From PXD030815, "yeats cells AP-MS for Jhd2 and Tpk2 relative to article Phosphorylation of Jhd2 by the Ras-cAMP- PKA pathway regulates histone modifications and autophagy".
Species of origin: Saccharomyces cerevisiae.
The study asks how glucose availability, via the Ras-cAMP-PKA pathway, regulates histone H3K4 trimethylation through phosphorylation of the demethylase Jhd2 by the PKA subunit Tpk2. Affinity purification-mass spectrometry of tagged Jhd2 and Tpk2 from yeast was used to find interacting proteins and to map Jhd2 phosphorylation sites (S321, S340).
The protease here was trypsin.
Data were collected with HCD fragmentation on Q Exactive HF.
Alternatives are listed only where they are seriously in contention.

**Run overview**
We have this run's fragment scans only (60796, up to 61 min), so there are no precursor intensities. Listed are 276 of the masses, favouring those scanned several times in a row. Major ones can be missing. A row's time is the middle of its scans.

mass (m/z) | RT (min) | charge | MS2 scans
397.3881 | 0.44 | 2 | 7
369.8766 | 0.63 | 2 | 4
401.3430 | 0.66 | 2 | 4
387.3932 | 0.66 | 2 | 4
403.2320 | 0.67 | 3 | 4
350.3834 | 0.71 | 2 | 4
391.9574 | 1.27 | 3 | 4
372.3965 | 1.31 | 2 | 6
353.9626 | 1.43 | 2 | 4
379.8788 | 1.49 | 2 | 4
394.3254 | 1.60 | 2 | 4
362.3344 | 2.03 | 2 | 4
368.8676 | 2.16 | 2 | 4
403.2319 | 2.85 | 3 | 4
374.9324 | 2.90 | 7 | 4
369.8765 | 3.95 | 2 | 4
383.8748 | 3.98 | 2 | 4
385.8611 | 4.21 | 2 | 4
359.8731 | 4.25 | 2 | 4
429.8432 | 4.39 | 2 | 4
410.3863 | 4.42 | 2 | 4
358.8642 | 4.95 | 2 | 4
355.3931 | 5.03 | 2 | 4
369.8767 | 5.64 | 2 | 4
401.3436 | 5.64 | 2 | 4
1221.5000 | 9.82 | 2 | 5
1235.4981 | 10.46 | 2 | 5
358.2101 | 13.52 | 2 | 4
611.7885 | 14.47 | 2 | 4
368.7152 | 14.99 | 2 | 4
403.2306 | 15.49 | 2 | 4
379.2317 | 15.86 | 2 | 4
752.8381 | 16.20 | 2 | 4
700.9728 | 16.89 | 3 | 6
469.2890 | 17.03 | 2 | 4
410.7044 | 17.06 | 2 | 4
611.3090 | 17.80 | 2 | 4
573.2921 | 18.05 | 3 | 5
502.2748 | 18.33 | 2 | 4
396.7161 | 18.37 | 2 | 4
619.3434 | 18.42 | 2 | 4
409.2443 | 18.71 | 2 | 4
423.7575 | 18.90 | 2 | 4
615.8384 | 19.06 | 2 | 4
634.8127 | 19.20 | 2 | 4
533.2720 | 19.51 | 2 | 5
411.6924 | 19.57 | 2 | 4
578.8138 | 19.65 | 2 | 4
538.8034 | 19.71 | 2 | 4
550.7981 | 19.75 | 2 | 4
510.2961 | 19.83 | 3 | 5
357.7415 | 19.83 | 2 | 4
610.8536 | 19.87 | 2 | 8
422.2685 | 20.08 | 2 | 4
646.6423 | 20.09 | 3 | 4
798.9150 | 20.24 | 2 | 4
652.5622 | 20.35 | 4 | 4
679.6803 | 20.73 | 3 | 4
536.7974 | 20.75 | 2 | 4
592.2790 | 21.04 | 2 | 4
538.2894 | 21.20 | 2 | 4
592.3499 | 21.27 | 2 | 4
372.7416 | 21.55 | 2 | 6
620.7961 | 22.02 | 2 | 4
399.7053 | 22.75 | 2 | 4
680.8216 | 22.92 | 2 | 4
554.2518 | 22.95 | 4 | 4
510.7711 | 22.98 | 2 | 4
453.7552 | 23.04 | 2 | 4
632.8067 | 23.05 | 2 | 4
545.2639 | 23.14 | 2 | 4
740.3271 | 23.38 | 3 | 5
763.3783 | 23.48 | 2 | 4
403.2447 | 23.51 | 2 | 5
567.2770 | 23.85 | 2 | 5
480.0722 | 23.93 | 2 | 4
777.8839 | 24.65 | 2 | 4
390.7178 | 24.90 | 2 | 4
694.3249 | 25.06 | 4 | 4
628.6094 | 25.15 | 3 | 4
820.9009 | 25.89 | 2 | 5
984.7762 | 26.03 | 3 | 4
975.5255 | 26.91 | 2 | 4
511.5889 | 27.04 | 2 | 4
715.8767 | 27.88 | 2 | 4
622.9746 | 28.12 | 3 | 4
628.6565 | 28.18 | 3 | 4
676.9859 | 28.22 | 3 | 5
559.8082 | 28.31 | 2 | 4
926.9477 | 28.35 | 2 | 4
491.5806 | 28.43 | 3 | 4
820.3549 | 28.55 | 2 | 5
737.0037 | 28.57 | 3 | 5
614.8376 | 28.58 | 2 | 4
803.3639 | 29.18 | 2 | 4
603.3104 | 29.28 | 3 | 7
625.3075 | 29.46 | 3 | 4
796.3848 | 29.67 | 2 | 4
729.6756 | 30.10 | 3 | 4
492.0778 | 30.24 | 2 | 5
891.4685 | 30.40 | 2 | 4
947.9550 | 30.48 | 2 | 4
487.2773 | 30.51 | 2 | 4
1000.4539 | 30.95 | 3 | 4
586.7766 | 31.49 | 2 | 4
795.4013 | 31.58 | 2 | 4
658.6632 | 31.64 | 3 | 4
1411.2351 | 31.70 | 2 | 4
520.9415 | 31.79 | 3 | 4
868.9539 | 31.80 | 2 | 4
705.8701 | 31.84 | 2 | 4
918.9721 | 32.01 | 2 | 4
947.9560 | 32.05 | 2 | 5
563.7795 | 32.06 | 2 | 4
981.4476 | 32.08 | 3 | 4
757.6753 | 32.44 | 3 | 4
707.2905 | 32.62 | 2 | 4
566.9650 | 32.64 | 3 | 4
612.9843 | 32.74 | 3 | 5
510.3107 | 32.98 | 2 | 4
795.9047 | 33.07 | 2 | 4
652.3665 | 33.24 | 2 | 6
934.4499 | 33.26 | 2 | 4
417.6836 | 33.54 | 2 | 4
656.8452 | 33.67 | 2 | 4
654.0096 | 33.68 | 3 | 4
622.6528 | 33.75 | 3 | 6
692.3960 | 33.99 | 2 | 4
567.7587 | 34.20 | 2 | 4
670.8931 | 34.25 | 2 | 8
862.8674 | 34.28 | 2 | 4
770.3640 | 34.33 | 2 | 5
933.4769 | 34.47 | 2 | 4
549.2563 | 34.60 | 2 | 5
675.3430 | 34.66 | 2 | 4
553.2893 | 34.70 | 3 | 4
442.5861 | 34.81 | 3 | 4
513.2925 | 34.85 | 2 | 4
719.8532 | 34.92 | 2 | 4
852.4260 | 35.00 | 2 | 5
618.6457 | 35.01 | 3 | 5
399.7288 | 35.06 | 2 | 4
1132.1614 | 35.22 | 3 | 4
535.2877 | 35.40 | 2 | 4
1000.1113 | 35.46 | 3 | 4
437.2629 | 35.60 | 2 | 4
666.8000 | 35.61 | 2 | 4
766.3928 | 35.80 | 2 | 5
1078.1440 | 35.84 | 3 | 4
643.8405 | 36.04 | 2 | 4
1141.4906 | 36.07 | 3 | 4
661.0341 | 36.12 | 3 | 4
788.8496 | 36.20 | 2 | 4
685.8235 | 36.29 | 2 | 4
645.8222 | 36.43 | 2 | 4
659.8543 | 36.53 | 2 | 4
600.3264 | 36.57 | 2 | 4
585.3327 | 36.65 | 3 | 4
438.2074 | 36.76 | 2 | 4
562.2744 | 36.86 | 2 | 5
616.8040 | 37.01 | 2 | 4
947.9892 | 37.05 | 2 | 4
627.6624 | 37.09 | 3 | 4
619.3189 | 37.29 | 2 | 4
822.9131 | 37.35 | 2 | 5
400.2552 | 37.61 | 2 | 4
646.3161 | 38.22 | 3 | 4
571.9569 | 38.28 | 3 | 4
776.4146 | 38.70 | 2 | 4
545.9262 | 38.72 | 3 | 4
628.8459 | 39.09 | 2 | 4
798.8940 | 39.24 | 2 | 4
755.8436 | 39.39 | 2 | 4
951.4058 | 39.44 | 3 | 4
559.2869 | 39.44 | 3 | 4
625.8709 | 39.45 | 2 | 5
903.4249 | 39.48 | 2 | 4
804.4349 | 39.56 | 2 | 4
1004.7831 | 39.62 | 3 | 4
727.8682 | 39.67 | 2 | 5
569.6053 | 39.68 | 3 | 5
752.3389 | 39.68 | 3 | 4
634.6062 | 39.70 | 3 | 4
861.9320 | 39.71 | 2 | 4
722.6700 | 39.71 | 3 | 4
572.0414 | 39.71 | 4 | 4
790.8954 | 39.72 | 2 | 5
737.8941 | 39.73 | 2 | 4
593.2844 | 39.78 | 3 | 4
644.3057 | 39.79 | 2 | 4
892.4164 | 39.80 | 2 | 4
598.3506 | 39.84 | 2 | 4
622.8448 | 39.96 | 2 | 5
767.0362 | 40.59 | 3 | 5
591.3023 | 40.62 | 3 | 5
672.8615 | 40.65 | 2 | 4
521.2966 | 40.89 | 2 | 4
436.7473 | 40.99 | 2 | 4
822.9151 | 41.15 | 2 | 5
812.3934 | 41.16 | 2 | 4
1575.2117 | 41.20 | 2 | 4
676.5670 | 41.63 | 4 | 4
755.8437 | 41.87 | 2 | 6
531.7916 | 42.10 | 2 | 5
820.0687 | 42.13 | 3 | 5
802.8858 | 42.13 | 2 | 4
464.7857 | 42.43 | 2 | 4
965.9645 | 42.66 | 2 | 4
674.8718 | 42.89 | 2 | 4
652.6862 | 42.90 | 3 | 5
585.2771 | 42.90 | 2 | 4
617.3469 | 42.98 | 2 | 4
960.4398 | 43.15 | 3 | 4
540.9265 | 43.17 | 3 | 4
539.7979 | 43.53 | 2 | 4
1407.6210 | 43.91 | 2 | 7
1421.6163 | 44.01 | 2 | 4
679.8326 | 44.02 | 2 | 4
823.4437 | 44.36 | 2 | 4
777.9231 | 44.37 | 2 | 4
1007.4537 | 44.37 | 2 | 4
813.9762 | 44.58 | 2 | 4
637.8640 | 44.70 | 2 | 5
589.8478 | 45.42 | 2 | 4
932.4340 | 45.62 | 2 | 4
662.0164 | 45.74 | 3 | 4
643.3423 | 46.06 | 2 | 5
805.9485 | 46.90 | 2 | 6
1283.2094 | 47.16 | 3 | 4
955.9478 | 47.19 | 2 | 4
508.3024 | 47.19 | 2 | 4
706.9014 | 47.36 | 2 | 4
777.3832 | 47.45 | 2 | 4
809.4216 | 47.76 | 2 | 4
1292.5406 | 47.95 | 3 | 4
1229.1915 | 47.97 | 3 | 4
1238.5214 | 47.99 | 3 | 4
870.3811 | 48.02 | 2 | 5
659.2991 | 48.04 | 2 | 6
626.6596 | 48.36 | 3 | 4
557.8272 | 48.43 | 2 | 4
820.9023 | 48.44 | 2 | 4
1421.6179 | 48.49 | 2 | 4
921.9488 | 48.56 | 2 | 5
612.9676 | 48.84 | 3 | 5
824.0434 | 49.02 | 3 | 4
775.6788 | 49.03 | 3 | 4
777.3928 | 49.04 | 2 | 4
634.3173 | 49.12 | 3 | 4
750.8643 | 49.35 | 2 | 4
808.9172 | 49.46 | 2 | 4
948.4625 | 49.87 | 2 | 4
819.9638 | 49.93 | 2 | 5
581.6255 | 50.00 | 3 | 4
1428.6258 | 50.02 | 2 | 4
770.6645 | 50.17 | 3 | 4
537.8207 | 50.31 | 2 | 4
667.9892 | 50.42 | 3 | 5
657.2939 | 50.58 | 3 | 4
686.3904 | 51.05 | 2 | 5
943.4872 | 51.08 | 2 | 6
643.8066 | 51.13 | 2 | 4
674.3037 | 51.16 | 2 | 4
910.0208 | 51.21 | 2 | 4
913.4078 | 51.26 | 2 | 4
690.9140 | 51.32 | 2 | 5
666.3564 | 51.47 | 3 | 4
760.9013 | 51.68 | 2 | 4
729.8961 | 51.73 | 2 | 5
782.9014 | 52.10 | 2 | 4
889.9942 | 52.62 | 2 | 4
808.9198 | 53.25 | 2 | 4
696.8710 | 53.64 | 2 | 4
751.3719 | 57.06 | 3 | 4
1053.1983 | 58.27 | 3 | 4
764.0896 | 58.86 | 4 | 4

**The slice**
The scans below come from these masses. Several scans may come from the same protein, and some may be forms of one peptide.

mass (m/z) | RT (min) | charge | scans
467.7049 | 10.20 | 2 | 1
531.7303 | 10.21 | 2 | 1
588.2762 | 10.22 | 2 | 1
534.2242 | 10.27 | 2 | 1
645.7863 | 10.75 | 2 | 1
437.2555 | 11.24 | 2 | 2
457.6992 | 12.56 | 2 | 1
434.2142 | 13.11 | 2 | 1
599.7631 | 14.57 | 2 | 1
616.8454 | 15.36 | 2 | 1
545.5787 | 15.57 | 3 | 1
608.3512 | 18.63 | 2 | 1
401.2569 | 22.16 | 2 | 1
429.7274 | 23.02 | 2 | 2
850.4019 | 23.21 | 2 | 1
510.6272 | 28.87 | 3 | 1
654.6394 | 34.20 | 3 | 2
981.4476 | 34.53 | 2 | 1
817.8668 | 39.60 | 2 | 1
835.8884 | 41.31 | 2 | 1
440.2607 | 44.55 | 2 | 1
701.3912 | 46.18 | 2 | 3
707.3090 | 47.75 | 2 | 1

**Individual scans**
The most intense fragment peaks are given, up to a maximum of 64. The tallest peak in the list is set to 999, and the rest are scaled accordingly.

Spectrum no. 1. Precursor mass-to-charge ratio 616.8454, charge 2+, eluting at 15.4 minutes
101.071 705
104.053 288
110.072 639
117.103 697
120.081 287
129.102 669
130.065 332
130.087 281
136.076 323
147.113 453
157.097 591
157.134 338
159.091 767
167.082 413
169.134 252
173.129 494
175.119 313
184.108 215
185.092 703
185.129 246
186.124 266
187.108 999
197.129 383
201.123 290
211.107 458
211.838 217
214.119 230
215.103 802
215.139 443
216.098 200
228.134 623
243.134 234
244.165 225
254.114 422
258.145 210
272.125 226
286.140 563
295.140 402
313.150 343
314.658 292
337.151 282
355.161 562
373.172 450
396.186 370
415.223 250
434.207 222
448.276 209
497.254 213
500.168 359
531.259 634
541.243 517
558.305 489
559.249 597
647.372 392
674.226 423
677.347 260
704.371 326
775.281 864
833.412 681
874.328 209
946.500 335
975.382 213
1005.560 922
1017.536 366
Assignments:
* 147.113 = y1
* 448.276 = y4
* 647.372 = y6
* 1005.560 = y10
* 228.134 = b2
* 129.102 = y1-H2O
* 130.087 = y1-NH3
* 558.305 = y11-H2O^2
* 211.107 = b2-NH3
* 355.161 = b4-NH3
* 101.071 = imm Q
Ranking: {"VQGSTLAQLTSK": "more likely than not"}

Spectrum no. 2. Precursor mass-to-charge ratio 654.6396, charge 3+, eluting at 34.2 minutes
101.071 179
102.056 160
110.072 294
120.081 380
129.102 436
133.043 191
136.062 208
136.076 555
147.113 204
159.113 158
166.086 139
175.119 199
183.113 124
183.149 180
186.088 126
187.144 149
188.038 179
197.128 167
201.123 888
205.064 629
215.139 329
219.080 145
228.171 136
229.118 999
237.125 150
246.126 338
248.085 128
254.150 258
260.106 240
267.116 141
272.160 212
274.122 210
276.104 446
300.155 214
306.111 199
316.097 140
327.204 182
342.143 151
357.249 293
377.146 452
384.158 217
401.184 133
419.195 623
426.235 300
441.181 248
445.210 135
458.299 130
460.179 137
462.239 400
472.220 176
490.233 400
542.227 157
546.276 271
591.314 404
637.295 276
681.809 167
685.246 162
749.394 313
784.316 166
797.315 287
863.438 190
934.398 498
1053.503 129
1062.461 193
Assignments:
* 175.119 = y1
* 546.276 = y4
* 934.398 = y8
* 1062.461 = y9
* 229.118 = b2
* 201.123 = a2
* 300.155 = internal LAD
* 101.071 = imm Q
* 102.056 = imm E
* 110.072 = imm H
* 120.081 = imm F
* 133.043 = imm C(cam)
Ranking: {"VEVC(cam)LADLQGSEDHSFR": "more likely than not"}

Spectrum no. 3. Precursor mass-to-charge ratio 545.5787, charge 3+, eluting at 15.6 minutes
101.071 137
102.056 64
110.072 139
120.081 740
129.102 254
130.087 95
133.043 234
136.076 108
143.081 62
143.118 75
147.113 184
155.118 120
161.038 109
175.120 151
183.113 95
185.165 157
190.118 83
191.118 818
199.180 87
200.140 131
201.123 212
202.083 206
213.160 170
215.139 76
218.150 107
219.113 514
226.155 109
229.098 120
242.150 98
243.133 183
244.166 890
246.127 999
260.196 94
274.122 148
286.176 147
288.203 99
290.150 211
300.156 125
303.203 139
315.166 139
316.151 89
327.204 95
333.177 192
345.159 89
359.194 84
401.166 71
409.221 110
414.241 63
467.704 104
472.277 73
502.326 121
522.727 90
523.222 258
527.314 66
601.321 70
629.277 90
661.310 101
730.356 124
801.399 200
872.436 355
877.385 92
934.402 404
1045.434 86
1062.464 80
Assignments:
* 175.120 = y1
* 409.221 = y3
* 661.310 = y5
* 877.385 = y7
* 934.402 = y8
* 467.704 = y8^2
* 1062.464 = y9
* 274.122 = b2
* 345.159 = b3
* 1045.434 = y9-NH3
* 522.727 = y9-H2O^2
* 523.222 = y9-NH3^2
* 133.043 = a1
* 246.127 = a2
* 300.156 = internal LAD
* 101.071 = imm Q
* 102.056 = imm E
* 110.072 = imm H
* 120.081 = imm F
Ranking: {"C(cam)LADLQGSEDHSFR": "almost certain"}

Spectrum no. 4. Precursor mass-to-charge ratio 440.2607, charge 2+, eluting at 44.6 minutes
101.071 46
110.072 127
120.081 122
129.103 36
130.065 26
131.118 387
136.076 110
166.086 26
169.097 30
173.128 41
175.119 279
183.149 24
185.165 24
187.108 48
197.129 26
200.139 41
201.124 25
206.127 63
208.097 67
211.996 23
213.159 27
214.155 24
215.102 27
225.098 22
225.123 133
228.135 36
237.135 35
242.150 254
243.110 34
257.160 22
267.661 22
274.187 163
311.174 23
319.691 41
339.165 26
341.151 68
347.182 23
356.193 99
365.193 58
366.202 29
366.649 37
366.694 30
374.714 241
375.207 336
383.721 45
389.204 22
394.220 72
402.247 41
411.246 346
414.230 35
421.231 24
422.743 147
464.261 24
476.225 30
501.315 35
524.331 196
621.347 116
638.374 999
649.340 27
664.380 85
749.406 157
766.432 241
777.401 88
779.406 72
Assignments:
* 175.119 = y1
* 274.187 = y2
* 411.246 = y3
* 524.331 = y4
* 638.374 = y5
* 319.691 = y5^2
* 766.432 = y6
* 383.721 = y6^2
* 242.150 = b2
* 356.193 = b3
* 257.160 = y2-NH3
* 394.220 = y3-NH3
* 621.347 = y5-NH3
* 311.174 = y5-NH3^2
* 749.406 = y6-NH3
* 375.207 = y6-NH3^2
* 225.123 = b2-NH3
* 339.165 = b3-NH3
* 214.155 = a2
* 200.139 = internal NI-CO
* 228.135 = internal NI
* 237.135 = internal HV
* 243.110 = internal QN
* 365.193 = internal NIH
* 464.261 = internal NIHV
* 101.071 = imm Q
* 110.072 = imm H
Ranking: {"LQNIHVR": "almost certain"}

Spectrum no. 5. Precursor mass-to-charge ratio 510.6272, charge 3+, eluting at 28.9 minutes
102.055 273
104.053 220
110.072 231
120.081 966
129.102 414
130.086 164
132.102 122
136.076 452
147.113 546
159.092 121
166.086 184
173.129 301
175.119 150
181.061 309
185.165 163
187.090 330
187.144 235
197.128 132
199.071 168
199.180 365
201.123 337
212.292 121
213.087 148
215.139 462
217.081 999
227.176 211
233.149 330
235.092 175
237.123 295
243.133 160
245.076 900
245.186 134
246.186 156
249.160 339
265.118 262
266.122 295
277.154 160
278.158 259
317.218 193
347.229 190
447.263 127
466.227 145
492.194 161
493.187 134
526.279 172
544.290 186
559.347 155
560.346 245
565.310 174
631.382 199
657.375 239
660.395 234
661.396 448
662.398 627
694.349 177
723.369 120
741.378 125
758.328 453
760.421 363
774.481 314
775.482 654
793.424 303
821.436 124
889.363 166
Assignments:
* 147.113 = y1
* 246.186 = y2
* 347.229 = y3
* 560.346 = y5
* 631.382 = y6
* 760.421 = y7
* 544.290 = b4
* 657.375 = b5
* 129.102 = y1-H2O
* 130.086 = y1-NH3
* 215.139 = y4-NH3^2
* 526.279 = b4-H2O
* 102.055 = imm E
* 159.092 = imm W
Ranking: {"KWQTLIEANVTVK": "almost certain"}

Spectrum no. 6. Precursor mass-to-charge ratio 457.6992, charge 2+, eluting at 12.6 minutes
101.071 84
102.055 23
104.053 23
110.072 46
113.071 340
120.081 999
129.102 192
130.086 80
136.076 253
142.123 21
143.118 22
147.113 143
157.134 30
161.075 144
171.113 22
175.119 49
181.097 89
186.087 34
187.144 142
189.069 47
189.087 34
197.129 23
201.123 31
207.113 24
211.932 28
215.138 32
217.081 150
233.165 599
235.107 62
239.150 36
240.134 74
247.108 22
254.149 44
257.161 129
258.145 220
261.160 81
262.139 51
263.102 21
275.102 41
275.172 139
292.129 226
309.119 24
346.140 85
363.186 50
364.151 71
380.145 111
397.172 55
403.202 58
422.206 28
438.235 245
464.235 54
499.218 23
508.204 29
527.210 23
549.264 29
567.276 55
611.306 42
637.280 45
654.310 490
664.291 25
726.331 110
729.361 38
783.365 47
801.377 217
Assignments:
* 147.113 = y1
* 262.139 = y2
* 363.186 = y3
* 464.235 = y4
* 611.306 = y5
* 726.331 = y6
* 189.069 = b2
* 129.102 = y1-H2O
* 130.086 = y1-NH3
* 161.075 = a2
* 346.140 = internal DFT-H2O
* 364.151 = internal DFT
* 104.053 = imm M
* 120.081 = imm F
Ranking: {"GMDFTTDK": "highly likely"}

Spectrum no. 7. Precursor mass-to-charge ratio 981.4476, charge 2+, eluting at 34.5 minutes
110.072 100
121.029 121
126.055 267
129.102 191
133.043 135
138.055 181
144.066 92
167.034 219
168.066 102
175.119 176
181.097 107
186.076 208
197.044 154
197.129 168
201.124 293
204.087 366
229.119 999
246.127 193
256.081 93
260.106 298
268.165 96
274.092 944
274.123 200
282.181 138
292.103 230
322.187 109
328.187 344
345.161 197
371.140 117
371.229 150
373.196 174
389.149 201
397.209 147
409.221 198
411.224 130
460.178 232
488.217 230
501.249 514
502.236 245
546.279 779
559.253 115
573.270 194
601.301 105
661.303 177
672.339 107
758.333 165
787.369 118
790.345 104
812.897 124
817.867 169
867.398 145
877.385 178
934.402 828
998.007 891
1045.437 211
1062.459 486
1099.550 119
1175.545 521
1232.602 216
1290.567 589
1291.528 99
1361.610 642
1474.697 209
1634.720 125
Against scan 3, this peptide measures about 327.17 Da heavier. Recurring here: that scan's y1, y3, y5, y7, y8 and y9. Moved by the same mass: scan 3's b2 to 601.301 (b5 here), b3 to 672.339 (b6 here).
Assignments:
* 175.119 = y1
* 322.187 = y2
* 409.221 = y3
* 546.279 = y4
* 661.303 = y5
* 790.345 = y6
* 877.385 = y7
* 934.402 = y8
* 1062.459 = y9
* 1175.545 = y10
* 1290.567 = y11
* 1361.610 = y12
* 1474.697 = y13
* 1634.720 = y14
* 817.867 = y14^2
* 867.398 = y15^2
* 229.119 = b2
* 328.187 = b3
* 488.217 = b4
* 601.301 = b5
* 672.339 = b6
* 787.369 = b7
* 1045.437 = y9-NH3
* 201.124 = a2
* 246.127 = internal C(cam)L-CO
* 260.106 = internal VC(cam)
* 274.123 = internal C(cam)L
* 345.161 = internal C(cam)LA
* 371.140 = internal EVC(cam)-H2O
* 389.149 = internal EVC(cam)
* 502.236 = internal EVC(cam)L
* 110.072 = imm H
* 133.043 = imm C(cam)
Ranking: {"VEVC(cam)LADLQGSEDHSFR": "highly likely"}

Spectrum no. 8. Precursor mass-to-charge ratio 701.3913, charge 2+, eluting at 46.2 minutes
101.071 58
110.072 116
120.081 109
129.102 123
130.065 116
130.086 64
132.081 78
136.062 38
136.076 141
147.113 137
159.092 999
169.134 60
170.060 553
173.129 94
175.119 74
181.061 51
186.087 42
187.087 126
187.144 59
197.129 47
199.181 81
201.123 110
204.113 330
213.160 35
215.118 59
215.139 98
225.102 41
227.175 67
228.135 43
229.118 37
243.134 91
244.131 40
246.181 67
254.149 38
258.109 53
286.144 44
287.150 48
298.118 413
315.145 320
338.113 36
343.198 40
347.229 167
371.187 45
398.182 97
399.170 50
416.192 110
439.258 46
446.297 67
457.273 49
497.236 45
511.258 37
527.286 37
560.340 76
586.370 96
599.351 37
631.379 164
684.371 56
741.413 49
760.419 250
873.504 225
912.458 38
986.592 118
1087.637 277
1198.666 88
Compared with scan 5, the neutral mass is about 128.09 Da lighter. Recurring here: scan 5's y1, y2, y3, y5, y6 and y7. Shifted by that mass: scan 5's b4 to 416.192 (b3 here).
Assignments:
* 147.113 = y1
* 246.181 = y2
* 347.229 = y3
* 446.297 = y4
* 560.340 = y5
* 631.379 = y6
* 760.419 = y7
* 873.504 = y8
* 986.592 = y9
* 1087.637 = y10
* 315.145 = b2
* 416.192 = b3
* 129.102 = y1-H2O
* 130.086 = y1-NH3
* 1198.666 = y11-NH3
* 599.351 = y11-H2O^2
* 298.118 = b2-NH3
* 398.182 = b3-H2O
* 399.170 = b3-NH3
* 287.150 = a2
* 173.129 = internal VT-CO
* 186.087 = internal AN
* 187.144 = internal TL-CO
* 197.129 = internal TL-H2O
* 199.181 = internal LI-CO
* 201.123 = internal VT
* 215.139 = internal TL
* 227.175 = internal LI
* 243.134 = internal IE
* 343.198 = internal QTL
* 101.071 = imm Q
* 159.092 = imm W
Ranking: {"WQTLIEANVTVK": "almost certain"}

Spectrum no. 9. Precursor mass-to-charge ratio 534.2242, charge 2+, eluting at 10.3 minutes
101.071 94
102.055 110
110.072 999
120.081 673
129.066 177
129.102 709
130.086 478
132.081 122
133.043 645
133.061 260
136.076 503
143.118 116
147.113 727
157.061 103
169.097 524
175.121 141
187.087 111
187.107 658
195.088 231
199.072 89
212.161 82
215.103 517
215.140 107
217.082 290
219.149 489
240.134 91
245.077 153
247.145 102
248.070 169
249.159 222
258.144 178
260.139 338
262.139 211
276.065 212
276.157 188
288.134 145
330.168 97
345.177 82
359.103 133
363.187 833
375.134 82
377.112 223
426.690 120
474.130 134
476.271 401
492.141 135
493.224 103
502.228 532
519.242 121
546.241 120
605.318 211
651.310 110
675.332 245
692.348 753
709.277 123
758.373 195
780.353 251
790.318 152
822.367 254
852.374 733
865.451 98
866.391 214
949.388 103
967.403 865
Against scan 6, the neutral mass is about 153.05 Da heavier. Shared peaks include scan 6's y1, y2 and y3.
Assignments:
* 147.113 = y1
* 262.139 = y2
* 363.187 = y3
* 195.088 = b2
* 129.102 = y1-H2O
* 130.086 = y1-NH3
* 345.177 = y3-H2O
* 866.391 = y8-CH4SO
* 502.228 = prec-CH4SO^2
* 110.072 = imm H
* 120.081 = imm F
Ranking: {"HGM(ox)DFTTDK": "almost certain"}

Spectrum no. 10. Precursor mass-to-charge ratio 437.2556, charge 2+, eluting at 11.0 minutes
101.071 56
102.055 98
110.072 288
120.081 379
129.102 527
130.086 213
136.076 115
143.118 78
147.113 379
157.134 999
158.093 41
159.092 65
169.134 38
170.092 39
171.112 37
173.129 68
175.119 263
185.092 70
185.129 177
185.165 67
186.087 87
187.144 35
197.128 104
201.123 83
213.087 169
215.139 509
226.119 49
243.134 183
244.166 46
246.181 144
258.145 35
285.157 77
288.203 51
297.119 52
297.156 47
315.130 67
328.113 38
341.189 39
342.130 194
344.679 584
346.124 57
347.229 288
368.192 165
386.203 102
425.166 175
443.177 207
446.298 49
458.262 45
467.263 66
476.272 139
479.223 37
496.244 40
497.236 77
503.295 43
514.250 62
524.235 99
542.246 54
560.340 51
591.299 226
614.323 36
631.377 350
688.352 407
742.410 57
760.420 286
Relative to scan 8, the neutral mass is about 528.27 Da lighter. Shared peaks include that scan's y1, y2, y3, y4, y5, y6 and y7.
Assignments:
* 147.113 = y1
* 246.181 = y2
* 347.229 = y3
* 446.298 = y4
* 560.340 = y5
* 631.377 = y6
* 760.420 = y7
* 243.134 = b2
* 129.102 = y1-H2O
* 130.086 = y1-NH3
* 742.410 = y7-H2O
* 215.139 = a2
* 285.157 = internal ANV
* 297.119 = internal EAN-H2O
* 315.130 = internal EAN
* 386.203 = internal ANVT
* 102.055 = imm E
Ranking: {"IEANVTVK": "almost certain"}

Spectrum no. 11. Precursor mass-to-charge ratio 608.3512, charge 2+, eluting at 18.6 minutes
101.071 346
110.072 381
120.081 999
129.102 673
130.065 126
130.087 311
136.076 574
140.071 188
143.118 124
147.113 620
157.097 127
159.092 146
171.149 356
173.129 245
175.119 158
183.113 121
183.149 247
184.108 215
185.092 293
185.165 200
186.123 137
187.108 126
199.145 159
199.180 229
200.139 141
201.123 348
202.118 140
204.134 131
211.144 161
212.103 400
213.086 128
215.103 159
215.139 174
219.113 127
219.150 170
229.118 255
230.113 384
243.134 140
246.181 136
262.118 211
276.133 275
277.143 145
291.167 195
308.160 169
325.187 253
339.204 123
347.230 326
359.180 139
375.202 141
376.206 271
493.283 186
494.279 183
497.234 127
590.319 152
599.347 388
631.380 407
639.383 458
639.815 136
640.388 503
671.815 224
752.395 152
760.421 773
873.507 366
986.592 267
Against scan 8, this peptide measures about 186.08 Da lighter. The peaks in common include scan 8's y1, y2, y3, y6, y7, y8 and y9. Moved by the same mass: that scan's b3 to 230.113 (b2 here).
Assignments:
* 147.113 = y1
* 246.181 = y2
* 347.230 = y3
* 631.380 = y6
* 760.421 = y7
* 873.507 = y8
* 986.592 = y9
* 230.113 = b2
* 129.102 = y1-H2O
* 130.087 = y1-NH3
* 212.103 = b2-H2O
* 213.086 = b2-NH3
* 325.187 = b3-H2O
* 752.395 = b7-H2O
* 101.071 = a1
* 202.118 = a2
* 599.347 = prec-H2O^2
Ranking: {"QTLIEANVTVK": "almost certain"}

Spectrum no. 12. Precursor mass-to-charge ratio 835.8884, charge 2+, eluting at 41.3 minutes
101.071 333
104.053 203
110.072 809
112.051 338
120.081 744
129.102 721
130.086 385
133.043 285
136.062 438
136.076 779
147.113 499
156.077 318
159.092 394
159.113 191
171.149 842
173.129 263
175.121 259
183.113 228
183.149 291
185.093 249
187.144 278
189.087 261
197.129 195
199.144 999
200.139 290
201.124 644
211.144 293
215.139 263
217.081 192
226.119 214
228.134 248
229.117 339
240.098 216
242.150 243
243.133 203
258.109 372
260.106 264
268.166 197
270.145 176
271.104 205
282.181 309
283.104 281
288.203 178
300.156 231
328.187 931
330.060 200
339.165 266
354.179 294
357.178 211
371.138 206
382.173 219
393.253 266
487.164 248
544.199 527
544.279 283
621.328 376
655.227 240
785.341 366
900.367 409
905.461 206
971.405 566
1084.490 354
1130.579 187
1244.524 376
Assignments:
* 156.077 = y1
* 271.104 = y2
* 544.199 = y5
* 785.341 = y7
* 900.367 = y8
* 971.405 = y9
* 1084.490 = y10
* 1244.524 = y11
* 199.144 = b2
* 328.187 = b3
* 655.227 = y6-NH3
* 171.149 = a2
* 300.156 = internal LAD
* 357.178 = internal DLQ
* 101.071 = imm Q
* 110.072 = imm H
* 133.043 = imm C(cam)
Ranking: {"VVEVC(cam)LADLQGSEDH": "almost certain"}

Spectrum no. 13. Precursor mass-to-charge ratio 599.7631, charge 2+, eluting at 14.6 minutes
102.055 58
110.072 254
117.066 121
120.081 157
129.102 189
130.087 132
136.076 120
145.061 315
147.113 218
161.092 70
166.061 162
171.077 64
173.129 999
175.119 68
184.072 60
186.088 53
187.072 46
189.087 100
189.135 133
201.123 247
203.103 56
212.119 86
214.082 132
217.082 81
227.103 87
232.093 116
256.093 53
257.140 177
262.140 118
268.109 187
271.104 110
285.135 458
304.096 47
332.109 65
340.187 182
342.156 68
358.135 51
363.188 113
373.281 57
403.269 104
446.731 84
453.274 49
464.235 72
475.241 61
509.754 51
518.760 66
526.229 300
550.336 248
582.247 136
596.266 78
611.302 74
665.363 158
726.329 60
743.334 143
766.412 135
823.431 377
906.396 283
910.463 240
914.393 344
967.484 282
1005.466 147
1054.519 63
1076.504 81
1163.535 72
Relative to scan 6, this peptide measures about 284.13 Da heavier. Shared peaks include that scan's y1, y2, y3, y4, y5 and y6.
Assignments:
* 147.113 = y1
* 262.140 = y2
* 363.188 = y3
* 464.235 = y4
* 611.302 = y5
* 726.329 = y6
* 914.393 = y8
* 526.229 = y9^2
* 285.135 = b2
* 342.156 = b3
* 129.102 = y1-H2O
* 130.087 = y1-NH3
* 257.140 = a2
* 304.096 = internal GMD
* 110.072 = imm H
* 120.081 = imm F
Ranking: {"FHGMDFTTDK": "almost certain"}

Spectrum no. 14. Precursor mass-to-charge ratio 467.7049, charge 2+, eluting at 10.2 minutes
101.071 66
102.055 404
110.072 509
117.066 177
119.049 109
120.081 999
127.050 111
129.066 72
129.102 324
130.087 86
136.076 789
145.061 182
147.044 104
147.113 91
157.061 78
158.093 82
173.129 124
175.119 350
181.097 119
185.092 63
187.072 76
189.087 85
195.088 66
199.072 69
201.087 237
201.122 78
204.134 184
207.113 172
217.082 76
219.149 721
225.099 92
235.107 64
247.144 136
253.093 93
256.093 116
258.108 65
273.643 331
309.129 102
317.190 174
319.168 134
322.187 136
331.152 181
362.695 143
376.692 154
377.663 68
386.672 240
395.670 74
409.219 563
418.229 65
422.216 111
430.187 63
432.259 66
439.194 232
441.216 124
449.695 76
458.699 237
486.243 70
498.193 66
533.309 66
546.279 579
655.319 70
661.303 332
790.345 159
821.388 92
Compared with scan 3, this peptide measures about 700.32 Da lighter. Recurring here: that scan's y1, y3 and y5.
Assignments:
* 175.119 = y1
* 322.187 = y2
* 409.219 = y3
* 546.279 = y4
* 273.643 = y4^2
* 661.303 = y5
* 790.345 = y6
* 439.194 = y7^2
* 145.061 = b2
* 158.093 = y1-NH3
* 386.672 = y6-H2O^2
* 430.187 = y7-H2O^2
* 127.050 = b2-H2O
* 256.093 = b3-H2O
* 117.066 = a2
* 458.699 = prec-H2O^2
* 189.087 = internal SE-CO
* 199.072 = internal SE-H2O
* 207.113 = internal SF-CO
* 217.082 = internal SE
* 225.099 = internal HS
* 235.107 = internal SF
* 253.093 = internal DH
* 102.055 = imm E
* 110.072 = imm H
* 120.081 = imm F
Ranking: {"GSEDHSFR": "almost certain"}

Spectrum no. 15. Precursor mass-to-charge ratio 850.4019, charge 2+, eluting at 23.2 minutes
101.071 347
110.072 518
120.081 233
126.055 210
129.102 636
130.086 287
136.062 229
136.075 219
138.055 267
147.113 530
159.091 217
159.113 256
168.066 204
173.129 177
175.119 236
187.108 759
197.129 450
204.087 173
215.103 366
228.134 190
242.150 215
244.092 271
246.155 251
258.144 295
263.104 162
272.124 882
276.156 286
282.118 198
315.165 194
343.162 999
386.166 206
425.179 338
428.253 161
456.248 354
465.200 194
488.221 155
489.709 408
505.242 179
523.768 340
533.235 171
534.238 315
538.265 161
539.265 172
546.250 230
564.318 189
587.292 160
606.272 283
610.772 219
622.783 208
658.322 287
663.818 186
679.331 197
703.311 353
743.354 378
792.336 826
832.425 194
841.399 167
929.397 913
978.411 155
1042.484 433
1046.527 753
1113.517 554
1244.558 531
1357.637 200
Assignments:
* 147.113 = y1
* 276.156 = y2
* 606.272 = y6
* 792.336 = y8
* 929.397 = y9
* 465.200 = y9^2
* 1042.484 = y10
* 1113.517 = y11
* 1244.558 = y12
* 622.783 = y12^2
* 1357.637 = y13
* 679.331 = y13^2
* 743.354 = y15^2
* 215.103 = b2
* 272.124 = b3
* 343.162 = b4
* 456.248 = b5
* 587.292 = b6
* 658.322 = b7
* 129.102 = y1-H2O
* 130.086 = y1-NH3
* 258.144 = y2-H2O
* 187.108 = a2
* 315.165 = a4
* 428.253 = a5
* 841.399 = prec-H2O^2
* 228.134 = internal VGA
* 242.150 = internal GAL
* 244.092 = internal GEG
* 110.072 = imm H
Ranking: {"DVGALMALHGEGSGEEK": "almost certain"}

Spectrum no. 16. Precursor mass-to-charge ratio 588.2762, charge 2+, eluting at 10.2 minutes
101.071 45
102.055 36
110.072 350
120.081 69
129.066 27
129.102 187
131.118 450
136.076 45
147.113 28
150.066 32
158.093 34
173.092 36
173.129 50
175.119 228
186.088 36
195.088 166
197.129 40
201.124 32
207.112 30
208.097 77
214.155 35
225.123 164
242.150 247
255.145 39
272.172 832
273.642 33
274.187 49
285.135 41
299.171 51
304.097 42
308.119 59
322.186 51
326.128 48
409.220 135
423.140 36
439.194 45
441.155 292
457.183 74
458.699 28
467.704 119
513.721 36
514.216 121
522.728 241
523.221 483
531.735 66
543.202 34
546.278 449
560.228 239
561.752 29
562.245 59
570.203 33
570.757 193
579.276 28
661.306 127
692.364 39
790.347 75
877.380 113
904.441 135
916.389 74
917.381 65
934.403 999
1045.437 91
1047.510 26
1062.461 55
Compared with scan 14, the neutral mass is about 241.14 Da heavier. Recurring here: that scan's y1, y2, y3, y4, y5, y6 and y7^2.
Assignments:
* 175.119 = y1
* 322.186 = y2
* 409.220 = y3
* 546.278 = y4
* 661.306 = y5
* 790.347 = y6
* 877.380 = y7
* 439.194 = y7^2
* 934.403 = y8
* 467.704 = y8^2
* 1062.461 = y9
* 531.735 = y9^2
* 242.150 = b2
* 299.171 = b3
* 158.093 = y1-NH3
* 916.389 = y8-H2O
* 917.381 = y8-NH3
* 458.699 = y8-H2O^2
* 1045.437 = y9-NH3
* 522.728 = y9-H2O^2
* 523.221 = y9-NH3^2
* 225.123 = b2-NH3
* 214.155 = a2
* 579.276 = prec-H2O^2
* 186.088 = internal QG
* 101.071 = imm Q
* 102.055 = imm E
* 110.072 = imm H
* 120.081 = imm F
Ranking: {"LQGSEDHSFR": "almost certain"}

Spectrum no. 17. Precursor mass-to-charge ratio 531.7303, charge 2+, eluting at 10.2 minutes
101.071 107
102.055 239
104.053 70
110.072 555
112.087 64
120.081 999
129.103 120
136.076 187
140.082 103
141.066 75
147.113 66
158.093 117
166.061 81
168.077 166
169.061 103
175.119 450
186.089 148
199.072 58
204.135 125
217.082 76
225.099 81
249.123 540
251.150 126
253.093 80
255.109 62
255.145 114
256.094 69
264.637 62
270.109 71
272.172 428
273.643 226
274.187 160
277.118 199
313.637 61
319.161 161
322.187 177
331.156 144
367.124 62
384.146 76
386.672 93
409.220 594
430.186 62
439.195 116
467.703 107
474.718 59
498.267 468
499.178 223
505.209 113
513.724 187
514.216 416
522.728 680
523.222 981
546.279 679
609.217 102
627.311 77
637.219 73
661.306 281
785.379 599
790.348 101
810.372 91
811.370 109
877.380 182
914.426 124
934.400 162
Against scan 16, the neutral mass is about 113.09 Da lighter. Shared peaks include that scan's y3, y4, y5, y6, y7, y7^2, y8 and y8^2.
Assignments:
* 175.119 = y1
* 322.187 = y2
* 409.220 = y3
* 546.279 = y4
* 273.643 = y4^2
* 661.306 = y5
* 331.156 = y5^2
* 790.348 = y6
* 877.380 = y7
* 439.195 = y7^2
* 934.400 = y8
* 467.703 = y8^2
* 186.089 = b2
* 264.637 = y4-H2O^2
* 386.672 = y6-H2O^2
* 430.186 = y7-H2O^2
* 168.077 = b2-H2O
* 169.061 = b2-NH3
* 255.109 = b3-H2O
* 256.094 = b3-NH3
* 499.178 = b5-H2O
* 637.219 = b6-NH3
* 101.071 = a1
* 158.093 = a2
* 522.728 = prec-H2O^2
* 523.222 = prec-NH3^2
* 199.072 = internal SE-H2O
* 217.082 = internal SE
* 225.099 = internal HS
* 253.093 = internal DH
* 102.055 = imm E
* 110.072 = imm H
* 112.087 = imm R-NH3
* 120.081 = imm F
Ranking: {"QGSEDHSFR": "highly likely"}

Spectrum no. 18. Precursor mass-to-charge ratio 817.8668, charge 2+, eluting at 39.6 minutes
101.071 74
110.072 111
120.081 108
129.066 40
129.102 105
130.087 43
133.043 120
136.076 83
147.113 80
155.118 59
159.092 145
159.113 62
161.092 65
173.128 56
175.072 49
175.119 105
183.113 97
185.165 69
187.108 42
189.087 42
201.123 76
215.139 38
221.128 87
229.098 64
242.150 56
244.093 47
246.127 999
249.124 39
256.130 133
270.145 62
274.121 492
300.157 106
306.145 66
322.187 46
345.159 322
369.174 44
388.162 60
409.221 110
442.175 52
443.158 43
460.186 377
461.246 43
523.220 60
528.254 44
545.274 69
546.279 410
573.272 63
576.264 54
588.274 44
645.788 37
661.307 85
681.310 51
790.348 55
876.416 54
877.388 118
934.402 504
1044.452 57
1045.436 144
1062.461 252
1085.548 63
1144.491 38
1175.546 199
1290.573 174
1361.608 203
Same neutral mass as scan 3, at another charge, but 24 min later. The peaks in common include that scan's b2, b3, y1, y3, y5, y7, y8 and y9.
Assignments:
* 175.119 = y1
* 322.187 = y2
* 409.221 = y3
* 546.279 = y4
* 661.307 = y5
* 790.348 = y6
* 877.388 = y7
* 934.402 = y8
* 1062.461 = y9
* 1175.546 = y10
* 588.274 = y10^2
* 1290.573 = y11
* 645.788 = y11^2
* 1361.608 = y12
* 681.310 = y12^2
* 274.121 = b2
* 345.159 = b3
* 460.186 = b4
* 573.272 = b5
* 1044.452 = y9-H2O
* 1045.436 = y9-NH3
* 523.220 = y9-NH3^2
* 442.175 = b4-H2O
* 133.043 = a1
* 246.127 = a2
* 545.274 = a5
* 242.150 = internal LQ
* 300.157 = internal LAD
* 101.071 = imm Q
* 110.072 = imm H
* 120.081 = imm F
Ranking: {"C(cam)LADLQGSEDHSFR": "almost certain"}

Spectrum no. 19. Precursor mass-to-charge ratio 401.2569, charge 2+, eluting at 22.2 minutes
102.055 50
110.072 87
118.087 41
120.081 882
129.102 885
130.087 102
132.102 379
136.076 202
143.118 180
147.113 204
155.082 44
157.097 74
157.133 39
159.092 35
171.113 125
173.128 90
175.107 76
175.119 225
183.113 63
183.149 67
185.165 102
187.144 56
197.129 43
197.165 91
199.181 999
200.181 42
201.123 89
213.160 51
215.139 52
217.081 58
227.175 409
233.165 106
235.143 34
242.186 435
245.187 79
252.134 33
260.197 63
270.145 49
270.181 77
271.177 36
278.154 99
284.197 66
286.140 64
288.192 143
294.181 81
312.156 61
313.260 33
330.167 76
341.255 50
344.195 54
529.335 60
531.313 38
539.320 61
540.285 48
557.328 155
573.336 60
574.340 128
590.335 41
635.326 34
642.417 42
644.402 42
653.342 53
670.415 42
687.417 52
Assignments:
* 132.102 = y1
* 245.187 = y2
* 574.340 = y5
* 341.255 = b3
* 557.328 = b5
* 670.415 = b6
* 227.175 = y2-H2O
* 539.320 = b5-H2O
* 313.260 = a3
* 529.335 = a5
* 642.417 = a6
* 102.055 = imm E
Ranking: {"KVISEIL": "about even", "KVLSELL": "less likely"}
The I/L forms fit the peaks equally well.

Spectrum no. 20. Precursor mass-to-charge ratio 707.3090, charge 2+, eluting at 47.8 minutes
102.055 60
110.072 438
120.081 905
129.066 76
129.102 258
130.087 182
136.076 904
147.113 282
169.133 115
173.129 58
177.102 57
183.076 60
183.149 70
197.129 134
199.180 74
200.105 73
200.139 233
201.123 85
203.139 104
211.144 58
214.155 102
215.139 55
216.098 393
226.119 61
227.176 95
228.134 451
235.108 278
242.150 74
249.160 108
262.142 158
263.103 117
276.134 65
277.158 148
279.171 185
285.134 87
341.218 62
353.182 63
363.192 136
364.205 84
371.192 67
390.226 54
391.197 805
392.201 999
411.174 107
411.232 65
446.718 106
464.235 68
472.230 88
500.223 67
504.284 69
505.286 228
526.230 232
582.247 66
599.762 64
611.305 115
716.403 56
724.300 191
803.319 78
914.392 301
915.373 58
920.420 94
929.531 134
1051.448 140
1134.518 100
Compared with scan 13, this peptide measures about 215.09 Da heavier. The peaks in common include that scan's y1, y2, y3, y4, y5, y8 and y9^2. Shifted by that mass: that scan's b2 to 500.223 (b4 here).
Assignments:
* 147.113 = y1
* 262.142 = y2
* 363.192 = y3
* 464.235 = y4
* 611.305 = y5
* 914.392 = y8
* 526.230 = y9^2
* 599.762 = y10^2
* 216.098 = b2
* 500.223 = b4
* 803.319 = b7
* 129.102 = y1-H2O
* 130.087 = y1-NH3
* 472.230 = a4
* 110.072 = imm H
* 120.081 = imm F
Ranking: {"TNFHGMDFTTDK": "almost certain"}

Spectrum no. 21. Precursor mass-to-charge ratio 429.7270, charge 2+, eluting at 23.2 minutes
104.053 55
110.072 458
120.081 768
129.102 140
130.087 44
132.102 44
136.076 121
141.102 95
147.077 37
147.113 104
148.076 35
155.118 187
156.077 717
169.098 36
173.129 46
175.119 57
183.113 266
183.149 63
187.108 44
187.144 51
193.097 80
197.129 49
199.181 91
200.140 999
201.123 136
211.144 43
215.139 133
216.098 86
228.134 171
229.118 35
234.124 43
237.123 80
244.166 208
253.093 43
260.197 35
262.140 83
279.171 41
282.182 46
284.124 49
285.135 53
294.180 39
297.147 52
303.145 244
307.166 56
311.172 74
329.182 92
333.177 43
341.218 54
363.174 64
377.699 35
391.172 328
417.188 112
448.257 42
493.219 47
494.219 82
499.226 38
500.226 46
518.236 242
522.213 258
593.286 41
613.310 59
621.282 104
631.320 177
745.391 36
Assignments:
* 156.077 = y1
* 303.145 = y2
* 417.188 = y3
* 518.236 = y4
* 631.320 = y5
* 228.134 = b2
* 341.218 = b3
* 285.135 = y2-H2O
* 500.226 = y4-H2O
* 613.310 = y5-H2O
* 200.140 = a2
* 187.144 = internal LT-CO
* 197.129 = internal LT-H2O
* 215.139 = internal LT
* 216.098 = internal TN
* 311.172 = internal LTN-H2O
* 329.182 = internal LTN
* 110.072 = imm H
* 120.081 = imm F
Ranking: {"NLLTNFH": "almost certain"}

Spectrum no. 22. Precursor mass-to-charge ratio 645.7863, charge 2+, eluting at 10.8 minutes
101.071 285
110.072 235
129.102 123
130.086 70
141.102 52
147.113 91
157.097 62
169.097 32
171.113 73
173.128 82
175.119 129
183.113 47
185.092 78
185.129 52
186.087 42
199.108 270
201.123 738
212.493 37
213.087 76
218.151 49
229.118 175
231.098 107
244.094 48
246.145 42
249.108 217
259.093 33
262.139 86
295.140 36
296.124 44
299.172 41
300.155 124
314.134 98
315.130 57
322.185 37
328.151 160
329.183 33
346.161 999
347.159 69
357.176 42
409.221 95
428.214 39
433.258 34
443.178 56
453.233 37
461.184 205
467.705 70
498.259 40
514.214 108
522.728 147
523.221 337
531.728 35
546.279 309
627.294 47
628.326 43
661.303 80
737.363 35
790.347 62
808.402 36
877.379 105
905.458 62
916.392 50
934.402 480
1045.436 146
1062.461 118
Relative to scan 16, the neutral mass is about 115.02 Da heavier. Recurring here: scan 16's y4, y5, y6, y7, y8, y8^2, y9 and y9^2. Shifted by that mass: that scan's b2 to 357.176 (b3 here).
Assignments:
* 175.119 = y1
* 322.185 = y2
* 409.221 = y3
* 546.279 = y4
* 661.303 = y5
* 790.347 = y6
* 877.379 = y7
* 934.402 = y8
* 467.705 = y8^2
* 1062.461 = y9
* 531.728 = y9^2
* 229.118 = b2
* 357.176 = b3
* 916.392 = y8-H2O
* 1045.436 = y9-NH3
* 522.728 = y9-H2O^2
* 523.221 = y9-NH3^2
* 201.123 = a2
* 329.183 = a3
* 186.087 = internal QG
* 299.172 = internal LQG
* 101.071 = imm Q
* 110.072 = imm H
Ranking: {"DLQGSEDHSFR": "almost certain"}

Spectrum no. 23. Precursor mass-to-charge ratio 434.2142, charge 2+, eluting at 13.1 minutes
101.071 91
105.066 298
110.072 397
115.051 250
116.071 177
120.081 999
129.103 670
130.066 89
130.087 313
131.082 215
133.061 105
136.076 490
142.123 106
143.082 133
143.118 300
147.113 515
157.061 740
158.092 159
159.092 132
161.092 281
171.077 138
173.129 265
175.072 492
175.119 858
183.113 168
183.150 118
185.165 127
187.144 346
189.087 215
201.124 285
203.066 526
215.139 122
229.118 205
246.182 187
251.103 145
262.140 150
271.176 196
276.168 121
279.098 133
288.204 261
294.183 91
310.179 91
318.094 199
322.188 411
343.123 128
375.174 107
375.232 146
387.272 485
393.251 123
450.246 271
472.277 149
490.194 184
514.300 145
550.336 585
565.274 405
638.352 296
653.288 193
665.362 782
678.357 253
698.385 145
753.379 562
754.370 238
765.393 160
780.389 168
Assignments:
* 175.119 = y1
* 288.204 = y2
* 387.272 = y3
* 550.336 = y4
* 665.362 = y5
* 780.389 = y6
* 203.066 = b2
* 318.094 = b3
* 158.092 = y1-NH3
* 271.176 = y2-NH3
* 175.072 = a2
* 136.076 = imm Y
Ranking: {"SDDYVLR": "almost certain"}

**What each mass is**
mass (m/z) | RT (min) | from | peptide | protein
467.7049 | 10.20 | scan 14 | GSEDHSFR | RPS1A (or a close relative)
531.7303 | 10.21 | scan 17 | QGSEDHSFR | RPS1A (or a close relative)
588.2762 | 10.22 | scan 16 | LQGSEDHSFR | RPS1A (or a close relative)
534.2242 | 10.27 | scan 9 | HGM(ox)DFTTDK | RPS1A (or a close relative)
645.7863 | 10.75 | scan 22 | DLQGSEDHSFR | RPS1A (or a close relative)
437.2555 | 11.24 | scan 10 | IEANVTVK | RPS1A (or a close relative)
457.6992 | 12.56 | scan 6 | GMDFTTDK | RPS1A (or a close relative)
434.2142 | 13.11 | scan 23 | SDDYVLR | RPS1A (or a close relative)
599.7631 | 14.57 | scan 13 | FHGMDFTTDK | RPS1A (or a close relative)
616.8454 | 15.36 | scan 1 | VQGSTLAQLTSK (uncertain) | RPS1A, if the peptide is right
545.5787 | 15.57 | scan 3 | C(cam)LADLQGSEDHSFR | RPS1A (or a close relative)
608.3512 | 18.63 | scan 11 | QTLIEANVTVK | RPS1A (or a close relative)
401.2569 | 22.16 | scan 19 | KVISEIL (only a guess) | RPS1A (or a close relative), if the peptide is right
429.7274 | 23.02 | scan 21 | NLLTNFH | RPS1A (or a close relative)
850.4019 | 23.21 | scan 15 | DVGALMALHGEGSGEEK | RPS1A (or a close relative)
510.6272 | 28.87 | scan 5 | KWQTLIEANVTVK | RPS1A (or a close relative)
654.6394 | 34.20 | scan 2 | VEVC(cam)LADLQGSEDHSFR (uncertain) | RPS1A (or a close relative), if the peptide is right
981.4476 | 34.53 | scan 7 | VEVC(cam)LADLQGSEDHSFR | RPS1A (or a close relative)
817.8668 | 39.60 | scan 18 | C(cam)LADLQGSEDHSFR | RPS1A (or a close relative)
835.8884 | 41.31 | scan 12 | VVEVC(cam)LADLQGSEDH | RPS1A (or a close relative)
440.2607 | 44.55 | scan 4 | LQNIHVR | RPS1A (or a close relative)
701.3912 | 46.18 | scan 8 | WQTLIEANVTVK | RPS1A (or a close relative)
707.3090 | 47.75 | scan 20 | TNFHGMDFTTDK | RPS1A (or a close relative)

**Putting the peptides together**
- Scans 3, 4, 5, 6, 7, 8, 9, 10, 11, 12, 13, 14, 15, 16, 17, 18, 20, 21, 22 and 23: 19 peptides of Small ribosomal subunit protein eS1A (RPS1A, P33442). These scans cover residues 65-82, 95-109, 116-128, 130-136, 207-213 and 224-240 of its 255 residues. Each could also come from a close relative. Scans 1, 2 and 19 may belong here too.